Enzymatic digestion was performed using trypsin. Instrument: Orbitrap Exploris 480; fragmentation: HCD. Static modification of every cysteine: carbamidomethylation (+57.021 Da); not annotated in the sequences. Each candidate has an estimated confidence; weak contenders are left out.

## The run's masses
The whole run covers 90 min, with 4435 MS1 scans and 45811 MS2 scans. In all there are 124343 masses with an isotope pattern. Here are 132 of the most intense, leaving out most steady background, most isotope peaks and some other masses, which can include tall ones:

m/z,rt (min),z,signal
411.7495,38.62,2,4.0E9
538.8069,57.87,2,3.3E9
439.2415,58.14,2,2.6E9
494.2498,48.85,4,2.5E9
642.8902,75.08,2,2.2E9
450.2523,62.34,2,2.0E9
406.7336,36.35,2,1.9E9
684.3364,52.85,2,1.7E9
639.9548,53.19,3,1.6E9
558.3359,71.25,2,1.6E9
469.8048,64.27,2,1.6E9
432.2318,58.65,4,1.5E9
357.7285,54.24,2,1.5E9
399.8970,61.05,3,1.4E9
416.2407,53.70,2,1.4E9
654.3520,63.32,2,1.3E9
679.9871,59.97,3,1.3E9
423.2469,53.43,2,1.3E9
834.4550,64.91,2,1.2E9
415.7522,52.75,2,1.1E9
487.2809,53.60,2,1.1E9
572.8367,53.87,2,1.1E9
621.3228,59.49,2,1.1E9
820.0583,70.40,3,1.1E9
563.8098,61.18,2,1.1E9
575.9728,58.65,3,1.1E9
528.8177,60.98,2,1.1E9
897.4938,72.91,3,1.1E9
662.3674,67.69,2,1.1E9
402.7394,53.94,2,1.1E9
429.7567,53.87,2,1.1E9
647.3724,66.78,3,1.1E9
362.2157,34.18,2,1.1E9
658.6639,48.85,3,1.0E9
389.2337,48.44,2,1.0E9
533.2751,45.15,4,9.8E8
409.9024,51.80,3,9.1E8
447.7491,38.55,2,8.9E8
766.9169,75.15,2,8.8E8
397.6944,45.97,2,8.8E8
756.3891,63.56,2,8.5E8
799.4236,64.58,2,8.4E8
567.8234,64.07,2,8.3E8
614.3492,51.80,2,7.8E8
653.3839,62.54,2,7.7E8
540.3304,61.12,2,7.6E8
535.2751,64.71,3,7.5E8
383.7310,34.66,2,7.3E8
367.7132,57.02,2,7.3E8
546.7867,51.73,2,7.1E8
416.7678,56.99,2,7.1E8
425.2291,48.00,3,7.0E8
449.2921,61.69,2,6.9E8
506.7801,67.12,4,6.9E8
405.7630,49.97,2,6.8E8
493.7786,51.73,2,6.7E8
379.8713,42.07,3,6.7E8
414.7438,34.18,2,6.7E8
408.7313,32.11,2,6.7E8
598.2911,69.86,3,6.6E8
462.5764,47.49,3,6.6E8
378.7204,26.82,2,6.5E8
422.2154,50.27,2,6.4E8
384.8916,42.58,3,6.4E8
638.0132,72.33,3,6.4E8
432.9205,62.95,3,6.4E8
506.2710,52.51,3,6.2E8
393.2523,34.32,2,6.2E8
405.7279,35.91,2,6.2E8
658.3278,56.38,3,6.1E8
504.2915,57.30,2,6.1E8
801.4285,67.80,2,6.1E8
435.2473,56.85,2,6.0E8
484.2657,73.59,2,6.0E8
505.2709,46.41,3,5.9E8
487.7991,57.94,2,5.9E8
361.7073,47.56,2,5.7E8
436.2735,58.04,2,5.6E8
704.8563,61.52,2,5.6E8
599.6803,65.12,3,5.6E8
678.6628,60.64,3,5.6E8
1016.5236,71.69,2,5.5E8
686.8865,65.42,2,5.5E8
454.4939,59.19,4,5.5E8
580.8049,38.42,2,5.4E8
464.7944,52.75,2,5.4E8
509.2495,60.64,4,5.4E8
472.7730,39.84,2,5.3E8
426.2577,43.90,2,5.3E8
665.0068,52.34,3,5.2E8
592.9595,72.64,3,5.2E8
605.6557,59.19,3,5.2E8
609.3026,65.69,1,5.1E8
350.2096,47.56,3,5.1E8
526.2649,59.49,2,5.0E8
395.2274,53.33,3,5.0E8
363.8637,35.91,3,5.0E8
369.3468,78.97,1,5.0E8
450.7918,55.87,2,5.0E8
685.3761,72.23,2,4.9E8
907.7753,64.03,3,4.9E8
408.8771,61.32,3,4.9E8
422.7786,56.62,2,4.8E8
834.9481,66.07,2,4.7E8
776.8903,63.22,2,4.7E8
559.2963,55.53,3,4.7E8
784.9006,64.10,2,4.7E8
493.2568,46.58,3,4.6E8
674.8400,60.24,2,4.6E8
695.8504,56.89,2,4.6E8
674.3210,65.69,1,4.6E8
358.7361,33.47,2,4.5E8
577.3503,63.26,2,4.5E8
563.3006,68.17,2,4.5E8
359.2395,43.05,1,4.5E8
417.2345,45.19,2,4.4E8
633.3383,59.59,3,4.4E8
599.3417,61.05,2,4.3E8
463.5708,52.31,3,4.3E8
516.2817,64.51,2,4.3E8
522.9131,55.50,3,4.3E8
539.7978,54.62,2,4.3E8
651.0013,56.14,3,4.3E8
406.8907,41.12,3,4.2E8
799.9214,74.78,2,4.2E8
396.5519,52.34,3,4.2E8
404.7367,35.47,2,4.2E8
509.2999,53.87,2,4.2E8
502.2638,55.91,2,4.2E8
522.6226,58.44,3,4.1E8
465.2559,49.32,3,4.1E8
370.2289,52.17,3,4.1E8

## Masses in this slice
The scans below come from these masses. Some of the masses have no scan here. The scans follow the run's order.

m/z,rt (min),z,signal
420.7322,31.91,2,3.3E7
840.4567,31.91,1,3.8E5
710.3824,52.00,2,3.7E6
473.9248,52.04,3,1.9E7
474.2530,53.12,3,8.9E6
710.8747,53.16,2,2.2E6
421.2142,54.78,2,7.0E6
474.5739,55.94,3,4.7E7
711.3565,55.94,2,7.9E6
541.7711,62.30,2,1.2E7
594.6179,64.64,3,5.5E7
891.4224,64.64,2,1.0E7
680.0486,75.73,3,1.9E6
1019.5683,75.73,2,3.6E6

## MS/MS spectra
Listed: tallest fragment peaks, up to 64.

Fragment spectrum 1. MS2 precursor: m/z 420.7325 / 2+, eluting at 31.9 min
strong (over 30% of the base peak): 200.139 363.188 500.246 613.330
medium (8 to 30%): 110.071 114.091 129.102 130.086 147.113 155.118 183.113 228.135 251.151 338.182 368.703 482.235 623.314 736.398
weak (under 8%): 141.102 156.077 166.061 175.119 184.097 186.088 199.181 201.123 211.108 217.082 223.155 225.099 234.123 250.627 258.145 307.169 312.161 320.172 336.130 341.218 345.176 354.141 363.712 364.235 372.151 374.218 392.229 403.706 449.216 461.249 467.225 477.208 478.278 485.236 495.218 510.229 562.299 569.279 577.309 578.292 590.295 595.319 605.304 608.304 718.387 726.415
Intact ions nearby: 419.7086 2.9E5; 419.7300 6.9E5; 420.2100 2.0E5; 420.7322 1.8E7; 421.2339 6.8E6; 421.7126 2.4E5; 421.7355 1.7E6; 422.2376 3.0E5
What each peak is: y1 +K = 147.113, y3 +SE = 363.188, y4 +H = 500.246, y4++ = 250.627, y5 +L = 613.330, y5++ = 307.169, y6 +I = 726.415, y6++ = 363.712, b2 +NI = 228.135, b3 +L = 341.218, b4 +H = 478.278, y1-H2O = 129.102, y1-NH3 = 130.086, y2-H2O = 258.145, y3-H2O = 345.176, y4-H2O = 482.235, y5-H2O = 595.319, b2-NH3 = 211.108, b4-NH3 = 461.249, a2 = 200.139, SE internal = 217.082, LH-CO internal = 223.155, HS internal = 225.099, LH internal = 251.151, LHS-H2O internal = 320.172, HSE-H2O internal = 336.130, LHS internal = 338.182, HSE internal = 354.141, ILH internal = 364.235, LHSE internal = 467.225, imm(H) = 110.071
Top candidate: NILHSEK - almost certain, 99%

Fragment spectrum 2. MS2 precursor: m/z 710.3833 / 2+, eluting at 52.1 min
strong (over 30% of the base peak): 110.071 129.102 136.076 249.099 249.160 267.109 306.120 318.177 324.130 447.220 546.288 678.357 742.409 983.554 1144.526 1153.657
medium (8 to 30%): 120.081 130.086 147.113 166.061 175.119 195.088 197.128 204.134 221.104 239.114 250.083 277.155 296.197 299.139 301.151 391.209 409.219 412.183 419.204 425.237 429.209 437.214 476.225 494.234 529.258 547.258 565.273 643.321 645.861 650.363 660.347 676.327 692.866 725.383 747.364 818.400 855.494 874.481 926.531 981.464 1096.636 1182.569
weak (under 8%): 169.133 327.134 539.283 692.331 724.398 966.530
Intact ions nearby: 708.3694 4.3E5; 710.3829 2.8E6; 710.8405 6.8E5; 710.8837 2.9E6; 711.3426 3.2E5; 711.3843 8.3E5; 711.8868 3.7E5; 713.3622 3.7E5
What each peak is: y1 +K = 147.113, y2 +G = 204.134, y3 +N = 318.177, y4 +E = 447.220, y5 +V = 546.288, y7 +PV = 742.409, y8 +L = 855.494, y9 +A = 926.531, y10 +G = 983.554, y11 +I = 1096.636, y12 +G = 1153.657, y13++ +H = 645.861, b2 +EH = 267.109, b3 +G = 324.130, b4 +I = 437.214, b5 +G = 494.234, b6 +A = 565.273, b7 +L = 678.357, b9 +PV = 874.481, y1-H2O = 129.102, y1-NH3 = 130.086, y3-NH3 = 301.151, y4-H2O = 429.209, y5-NH3 = 529.258, y7-H2O = 724.398, y7-NH3 = 725.383, y10-NH3 = 966.530, b2-H2O = 249.099, b3-H2O = 306.120, b4-H2O = 419.204, b5-H2O = 476.225, b6-H2O = 547.258, b7-H2O = 660.347, a2 = 239.114, a4 = 409.219, a7 = 650.363, PV-CO internal = 169.133, HG internal = 195.088, PV internal = 197.128, PVV internal = 296.197, PVVE internal = 425.237, PVVEN internal = 539.283, imm(H) = 110.071
Top candidate: EHGIGALPVVENGK - almost certain, 99%

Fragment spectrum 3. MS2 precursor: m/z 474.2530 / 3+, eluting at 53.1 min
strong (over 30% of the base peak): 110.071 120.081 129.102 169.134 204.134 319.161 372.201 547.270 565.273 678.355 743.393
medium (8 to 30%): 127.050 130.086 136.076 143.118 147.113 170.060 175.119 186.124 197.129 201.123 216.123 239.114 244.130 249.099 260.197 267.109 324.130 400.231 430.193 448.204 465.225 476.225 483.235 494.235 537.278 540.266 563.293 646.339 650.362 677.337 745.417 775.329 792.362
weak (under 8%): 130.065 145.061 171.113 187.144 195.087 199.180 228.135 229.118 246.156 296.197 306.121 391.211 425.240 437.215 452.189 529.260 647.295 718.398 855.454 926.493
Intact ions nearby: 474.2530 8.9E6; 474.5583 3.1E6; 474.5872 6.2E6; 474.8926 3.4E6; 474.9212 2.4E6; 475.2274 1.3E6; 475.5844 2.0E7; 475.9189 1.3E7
Compared with scan 2, the neutral mass is about 0.99 Da heavier. Recurring here: scan 2's b2, b3, b4, b5, b6, b7, y1 and y2. Moved by the same mass: that scan's y3 to 319.161, y4 to 448.204, y5 to 547.270, y7 to 743.393.
What each peak is: y1 +K = 147.113, y2 +G = 204.134, y3 +N(deam) = 319.161, y4 +E = 448.204, y5 +V = 547.270, y6 +V = 646.339, y7 +P = 743.393, y7++ = 372.201, b2 +EH = 267.109, b3 +G = 324.130, b4 +I = 437.215, b5 +G = 494.235, b6 +A = 565.273, b7 +L = 678.355, y1-H2O = 129.102, y1-NH3 = 130.086, y2-H2O = 186.124, y4-H2O = 430.193, y5-H2O = 529.260, b2-H2O = 249.099, b3-H2O = 306.121, b5-H2O = 476.225, a2 = 239.114, a6 = 537.278, a7 = 650.362, GI-CO internal = 143.118, PV-CO internal = 169.134, GI internal = 171.113, HG internal = 195.087, PV internal = 197.129, VE-CO internal = 201.123, GIG internal = 228.135, VE internal = 229.118, PVV internal = 296.197, PVVE internal = 425.240, PVVEN(deam) internal = 540.266, imm(H) = 110.071
Top candidate: EHGIGALPVVEN(deam)GK - almost certain, 99%

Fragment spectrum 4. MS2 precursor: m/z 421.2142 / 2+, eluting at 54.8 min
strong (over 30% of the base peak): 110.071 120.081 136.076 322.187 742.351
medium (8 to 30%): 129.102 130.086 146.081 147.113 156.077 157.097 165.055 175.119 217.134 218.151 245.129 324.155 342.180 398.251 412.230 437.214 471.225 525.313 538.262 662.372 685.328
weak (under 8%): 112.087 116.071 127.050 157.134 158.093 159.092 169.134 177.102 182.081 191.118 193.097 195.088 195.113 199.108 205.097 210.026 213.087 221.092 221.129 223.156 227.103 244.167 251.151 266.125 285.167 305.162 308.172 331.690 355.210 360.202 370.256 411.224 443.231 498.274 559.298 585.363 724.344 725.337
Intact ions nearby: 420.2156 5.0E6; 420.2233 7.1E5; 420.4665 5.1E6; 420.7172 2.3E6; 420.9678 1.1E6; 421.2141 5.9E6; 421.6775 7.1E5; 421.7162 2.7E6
What each peak is: y1 +R = 175.119, y2 +F = 322.187, y3 +D = 437.214, y4 +T = 538.262, y5 +F = 685.328, y6 +G = 742.351, b2 +VG = 157.097, y1-NH3 = 158.093, y2-NH3 = 305.162, y6-H2O = 724.344, a2 = 129.102, GF-CO internal = 177.102, GF internal = 205.097, imm(R-NH3) = 112.087, imm(F) = 120.081
Top candidate: VGFTDFR - almost certain, 98%

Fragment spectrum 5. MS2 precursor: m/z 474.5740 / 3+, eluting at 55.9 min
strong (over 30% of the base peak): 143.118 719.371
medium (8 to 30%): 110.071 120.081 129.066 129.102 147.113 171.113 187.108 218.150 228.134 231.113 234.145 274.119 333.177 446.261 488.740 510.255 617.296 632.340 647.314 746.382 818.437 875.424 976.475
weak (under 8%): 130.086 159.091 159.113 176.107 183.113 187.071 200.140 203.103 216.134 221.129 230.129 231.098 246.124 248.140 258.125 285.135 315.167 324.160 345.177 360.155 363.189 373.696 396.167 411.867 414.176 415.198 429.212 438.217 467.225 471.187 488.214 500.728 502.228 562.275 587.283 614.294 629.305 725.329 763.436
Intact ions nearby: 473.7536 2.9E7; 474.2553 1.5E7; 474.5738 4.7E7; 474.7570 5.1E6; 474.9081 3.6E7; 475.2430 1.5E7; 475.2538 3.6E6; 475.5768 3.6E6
What each peak is: y1 +K = 147.113, y2 +S = 234.145, y3 +E = 363.189, y4 +F = 510.255, y5 +H = 647.314, y5++ = 324.160, y6 +V = 746.382, y6++ = 373.696, y7 +E = 875.424, y7++ = 438.217, y8 +T = 976.475, y8++ = 488.740, y9++ +F = 562.275, b2 +GI = 171.113, y1-H2O = 129.102, y1-NH3 = 130.086, y2-H2O = 216.134, y3-H2O = 345.177, y5-H2O = 629.305, y10-H2O++ = 617.296, b4-NH3 = 429.212, a2 = 143.118, TE-CO internal = 203.103, TE internal = 231.098, HF internal = 285.135, HFE-H2O internal = 396.167, HFE internal = 414.176, TEVH internal = 467.225, imm(H) = 110.071, imm(F) = 120.081
Top candidate: GIQFTEVHFESK - almost certain, 99%

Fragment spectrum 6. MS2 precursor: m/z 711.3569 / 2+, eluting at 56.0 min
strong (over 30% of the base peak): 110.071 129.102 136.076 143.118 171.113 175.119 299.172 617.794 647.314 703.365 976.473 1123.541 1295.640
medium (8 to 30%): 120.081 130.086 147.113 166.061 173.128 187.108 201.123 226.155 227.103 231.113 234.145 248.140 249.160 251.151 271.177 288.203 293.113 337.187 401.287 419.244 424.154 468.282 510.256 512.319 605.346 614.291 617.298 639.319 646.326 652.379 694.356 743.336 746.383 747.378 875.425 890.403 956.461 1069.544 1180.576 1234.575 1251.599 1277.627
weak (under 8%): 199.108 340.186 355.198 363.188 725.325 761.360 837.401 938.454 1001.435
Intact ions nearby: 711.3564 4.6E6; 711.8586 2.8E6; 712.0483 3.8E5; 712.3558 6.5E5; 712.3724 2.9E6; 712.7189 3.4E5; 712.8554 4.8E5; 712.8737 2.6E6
Same neutral mass as scan 5, in a different charge state and at about the same time. The peaks in common include scan 5's y1, y2, y3, y4, y5, y6, y7 and y8.
What each peak is: y1 +K = 147.113, y2 +S = 234.145, y3 +E = 363.188, y4 +F = 510.256, y5 +H = 647.314, y6 +V = 746.383, y7 +E = 875.425, y8 +T = 976.473, y9 +F = 1123.541, y10 +Q = 1251.599, b2 +GI = 171.113, b3 +Q = 299.172, y1-H2O = 129.102, y1-NH3 = 130.086, y10-NH3 = 1234.575, y10-H2O++ = 617.298, y10-NH3++ = 617.794, a2 = 143.118, a3 = 271.177, imm(H) = 110.071, imm(F) = 120.081
Top candidate: GIQFTEVHFESK - almost certain, 99%

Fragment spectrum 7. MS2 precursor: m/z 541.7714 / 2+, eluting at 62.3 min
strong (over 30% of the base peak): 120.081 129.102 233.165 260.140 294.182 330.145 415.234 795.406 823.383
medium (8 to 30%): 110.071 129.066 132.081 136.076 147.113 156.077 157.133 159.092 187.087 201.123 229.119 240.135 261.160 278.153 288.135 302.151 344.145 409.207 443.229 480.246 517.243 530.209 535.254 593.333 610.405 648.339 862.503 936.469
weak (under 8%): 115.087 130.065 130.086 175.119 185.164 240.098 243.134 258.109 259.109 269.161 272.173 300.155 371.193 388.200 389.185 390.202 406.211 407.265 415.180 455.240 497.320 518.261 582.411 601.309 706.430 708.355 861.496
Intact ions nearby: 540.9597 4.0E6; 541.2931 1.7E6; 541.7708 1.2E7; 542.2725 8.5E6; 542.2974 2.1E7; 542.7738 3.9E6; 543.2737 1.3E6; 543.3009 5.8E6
What each peak is: y1 +K = 147.113, y2 +M = 278.153, y3 +Q = 406.211, y4 +E = 535.254, y5 +I = 648.339, y6 +F = 795.406, b2 +TW = 288.135, y1-H2O = 129.102, y1-NH3 = 130.086, y3-H2O = 388.200, y3-NH3 = 389.185, y4-H2O = 517.243, a2 = 260.140, IEQ internal = 371.193, FIE internal = 390.202, FIEQ internal = 518.261, imm(F) = 120.081, imm(W) = 159.092
Top candidate: TWFIEQMK - almost certain, 99%

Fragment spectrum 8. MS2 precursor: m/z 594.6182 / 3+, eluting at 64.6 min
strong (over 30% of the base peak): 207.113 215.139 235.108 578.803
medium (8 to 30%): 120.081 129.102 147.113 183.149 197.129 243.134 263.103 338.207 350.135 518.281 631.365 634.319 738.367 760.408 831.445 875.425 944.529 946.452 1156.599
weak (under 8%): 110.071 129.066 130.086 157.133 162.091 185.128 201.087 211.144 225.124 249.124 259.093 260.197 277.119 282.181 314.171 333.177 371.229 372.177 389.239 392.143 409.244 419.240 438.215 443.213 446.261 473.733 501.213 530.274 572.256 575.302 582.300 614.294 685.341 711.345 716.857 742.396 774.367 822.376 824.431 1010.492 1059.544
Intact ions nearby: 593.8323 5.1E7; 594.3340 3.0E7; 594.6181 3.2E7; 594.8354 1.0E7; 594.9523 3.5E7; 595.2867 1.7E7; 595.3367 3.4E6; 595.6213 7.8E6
What each peak is: y1 +K = 147.113, y3 +GE = 333.177, y4 +I = 446.261, y5 +E = 575.302, y6 +Y = 738.367, y7 +H = 875.425, y7++ = 438.215, y8++ +A = 473.733, y9 +L = 1059.544, y9++ = 530.274, y10 +P = 1156.599, y10++ = 578.803, y12++ +FE = 716.857, y13++ +D = 774.367, b2 +SF = 235.108, b3 +D = 350.135, y1-H2O = 129.102, y1-NH3 = 130.086, y11-H2O++ = 634.319, a2 = 207.113, LA-CO internal = 157.133, PL-CO internal = 183.149, LA internal = 185.128, PL internal = 211.144, FE-CO internal = 249.124, FD internal = 263.103, FE internal = 277.119, PLA internal = 282.181, DFE internal = 392.143, PLAH internal = 419.240, PLAHY internal = 582.300, PLAHYE internal = 711.345, imm(H) = 110.071, imm(F) = 120.081
Top candidate: SFDFEPLAHYEIGEK - almost certain, 99%
Looks chimeric with: EILAEIEELK (2+), giving b2 = 243.134, y2 = 260.197, y3 = 389.239, y4 = 518.281, y5 = 631.365, y6 = 760.408, y7 = 831.445, y8 = 944.529

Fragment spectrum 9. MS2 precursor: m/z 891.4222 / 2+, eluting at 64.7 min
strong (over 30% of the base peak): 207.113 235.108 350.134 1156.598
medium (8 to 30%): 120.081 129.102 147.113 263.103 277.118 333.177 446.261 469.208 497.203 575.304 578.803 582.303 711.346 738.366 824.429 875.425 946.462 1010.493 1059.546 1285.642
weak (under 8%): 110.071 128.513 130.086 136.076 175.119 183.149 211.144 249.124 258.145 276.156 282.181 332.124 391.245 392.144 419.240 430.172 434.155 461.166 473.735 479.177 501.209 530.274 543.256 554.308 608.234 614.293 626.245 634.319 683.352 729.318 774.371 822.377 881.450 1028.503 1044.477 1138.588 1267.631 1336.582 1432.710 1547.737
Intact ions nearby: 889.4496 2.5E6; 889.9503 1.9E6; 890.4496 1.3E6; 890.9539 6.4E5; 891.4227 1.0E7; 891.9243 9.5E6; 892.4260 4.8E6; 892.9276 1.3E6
Same neutral mass as scan 8, in a different charge state and at about the same time. The peaks in common include that scan's y6, y7, y8++, y9, y9++, y10, y10++ and y13++.
What each peak is: y1 +K = 147.113, y2 +E = 276.156, y3 +G = 333.177, y4 +I = 446.261, y5 +E = 575.304, y6 +Y = 738.366, y7 +H = 875.425, y8 +A = 946.462, y8++ = 473.735, y9 +L = 1059.546, y9++ = 530.274, y10 +P = 1156.598, y10++ = 578.803, y11 +E = 1285.642, y12 +F = 1432.710, y13 +D = 1547.737, y13++ = 774.371, b2 +SF = 235.108, b3 +D = 350.134, b4 +F = 497.203, b5 +E = 626.245, b9 = 1044.477, b11 +YE = 1336.582, y1-H2O = 129.102, y1-NH3 = 130.086, y2-H2O = 258.145, y10-H2O = 1138.588, y11-H2O = 1267.631, y11-H2O++ = 634.319, b3-H2O = 332.124, b5-H2O = 608.234, a2 = 207.113, a4 = 469.208, PL-CO internal = 183.149, PL internal = 211.144, FE-CO internal = 249.124, FD internal = 263.103, FE internal = 277.118, PLA internal = 282.181, DFE internal = 392.144, PLAH internal = 419.240, HYE internal = 430.172, AHYE internal = 501.209, HYEI internal = 543.256, PLAHY internal = 582.303, PLAHYE internal = 711.346, imm(H) = 110.071, imm(F) = 120.081, imm(Y) = 136.076
Top candidate: SFDFEPLAHYEIGEK - almost certain, 99%

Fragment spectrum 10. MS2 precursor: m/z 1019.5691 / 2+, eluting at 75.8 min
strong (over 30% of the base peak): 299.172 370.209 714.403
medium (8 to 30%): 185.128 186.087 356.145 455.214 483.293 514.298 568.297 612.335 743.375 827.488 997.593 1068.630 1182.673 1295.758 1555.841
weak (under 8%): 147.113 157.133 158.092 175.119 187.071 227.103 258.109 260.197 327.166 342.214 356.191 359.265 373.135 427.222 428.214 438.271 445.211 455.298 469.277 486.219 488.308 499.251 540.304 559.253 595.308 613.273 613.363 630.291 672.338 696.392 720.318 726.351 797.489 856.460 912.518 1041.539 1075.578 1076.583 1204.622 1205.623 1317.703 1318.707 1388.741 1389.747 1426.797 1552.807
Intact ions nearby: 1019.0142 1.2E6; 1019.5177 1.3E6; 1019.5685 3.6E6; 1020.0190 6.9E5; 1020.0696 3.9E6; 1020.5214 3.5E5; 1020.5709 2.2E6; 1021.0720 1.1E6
What each peak is: y1 +K = 147.113, y2 +L = 260.197, y3 +V = 359.265, y4 +E = 488.308, y6 +PE = 714.403, y7 +I = 827.488, y9 +GL = 997.593, y10 +A = 1068.630, y11 +N = 1182.673, y12 +I = 1295.758, y13 +M = 1426.797, y14 +E = 1555.841, b2 +AI = 185.128, b3 +N = 299.172, b4 +A = 370.209, b5 +I = 483.293, b6 +E = 612.335, b7 +M = 743.375, b8 +I = 856.460, b10 +NA = 1041.539, y6-H2O = 696.392, b6-NH3 = 595.308, b7-NH3 = 726.351, a2 = 157.133, a4 = 342.214, a5 = 455.298, NA-CO internal = 158.092, NA internal = 186.087, PE internal = 227.103, PEE internal = 356.145, INAG internal = 356.191, NAIE internal = 428.214, AIEM internal = 445.211, PEEV internal = 455.214, PEEVL internal = 568.297
Top candidate: AINAIEMINAGLIPEEVLK - almost certain, 99%
Looks chimeric with: DAADLYALEYDALVPLER (2+), giving y1 = 175.119, b2 = 187.071, b3 = 258.109, b4 = 373.135, b5 = 486.219, y4 = 514.298, y5 = 613.363, b7 = 720.318, y7 = 797.489, y8 = 912.518, y9 = 1075.578, y10 = 1204.622, y11 = 1317.703, y12 = 1388.741

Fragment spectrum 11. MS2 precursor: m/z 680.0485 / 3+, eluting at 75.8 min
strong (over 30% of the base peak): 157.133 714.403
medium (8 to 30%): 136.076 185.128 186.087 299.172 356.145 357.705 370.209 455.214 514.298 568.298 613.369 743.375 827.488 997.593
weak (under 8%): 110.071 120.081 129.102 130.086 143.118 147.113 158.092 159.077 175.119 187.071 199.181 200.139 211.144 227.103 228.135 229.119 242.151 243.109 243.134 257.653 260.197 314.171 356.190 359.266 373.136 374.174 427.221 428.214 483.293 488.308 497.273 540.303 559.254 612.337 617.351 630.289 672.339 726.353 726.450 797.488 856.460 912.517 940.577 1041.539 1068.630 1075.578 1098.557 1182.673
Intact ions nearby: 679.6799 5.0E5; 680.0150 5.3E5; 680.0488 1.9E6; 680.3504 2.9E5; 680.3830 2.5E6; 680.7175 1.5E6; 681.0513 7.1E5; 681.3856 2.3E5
Same neutral mass as scan 10, at another charge and at about the same time. Shared peaks include scan 10's y2, y3, y4, y6, y7, y9, y10 and y11.
What each peak is: y1 +K = 147.113, y2 +L = 260.197, y3 +V = 359.266, y4 +E = 488.308, y5 +E = 617.351, y6 +P = 714.403, y6++ = 357.705, y7 +I = 827.488, y8 +L = 940.577, y9 +G = 997.593, y10 +A = 1068.630, y11 +N = 1182.673, b2 +AI = 185.128, b3 +N = 299.172, b4 +A = 370.209, b5 +I = 483.293, b6 +E = 612.337, b7 +M = 743.375, b8 +I = 856.460, b10 +NA = 1041.539, b11 +G = 1098.557, y1-H2O = 129.102, y1-NH3 = 130.086, b7-NH3 = 726.353, a2 = 157.133, NA-CO internal = 158.092, NA internal = 186.087, IN-CO internal = 200.139, IP internal = 211.144, PE internal = 227.103, IN internal = 228.135, EV internal = 229.119, AGL internal = 242.151, NAG internal = 243.109, IE internal = 243.134, AIE internal = 314.171, PEE internal = 356.145, INAG internal = 356.190, IEM internal = 374.174, NAIE internal = 428.214, PEEV internal = 455.214, PEEVL internal = 568.298
Top candidate: AINAIEMINAGLIPEEVLK - almost certain, 99%
Looks chimeric with: DAADLYALEYDALVPLER (3+), giving y1 = 175.119, b2 = 187.071, b4 = 373.136, y4 = 514.298, y5 = 613.369, y6 = 726.450, y7 = 797.488, y8 = 912.517, y9 = 1075.578

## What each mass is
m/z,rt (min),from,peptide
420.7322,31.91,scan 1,NILHSEK
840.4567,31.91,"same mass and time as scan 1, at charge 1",NILHSEK
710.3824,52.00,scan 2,EHGIGALPVVENGK
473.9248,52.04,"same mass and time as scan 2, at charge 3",EHGIGALPVVENGK
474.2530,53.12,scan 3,EHGIGALPVVEN(deam)GK
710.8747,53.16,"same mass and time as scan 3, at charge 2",EHGIGALPVVEN(deam)GK
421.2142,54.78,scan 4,VGFTDFR
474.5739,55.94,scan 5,GIQFTEVHFESK
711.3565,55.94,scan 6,GIQFTEVHFESK
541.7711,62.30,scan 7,TWFIEQMK
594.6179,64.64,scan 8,SFDFEPLAHYEIGEK
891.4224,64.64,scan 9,SFDFEPLAHYEIGEK
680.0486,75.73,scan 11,AINAIEMINAGLIPEEVLK
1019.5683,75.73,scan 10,AINAIEMINAGLIPEEVLK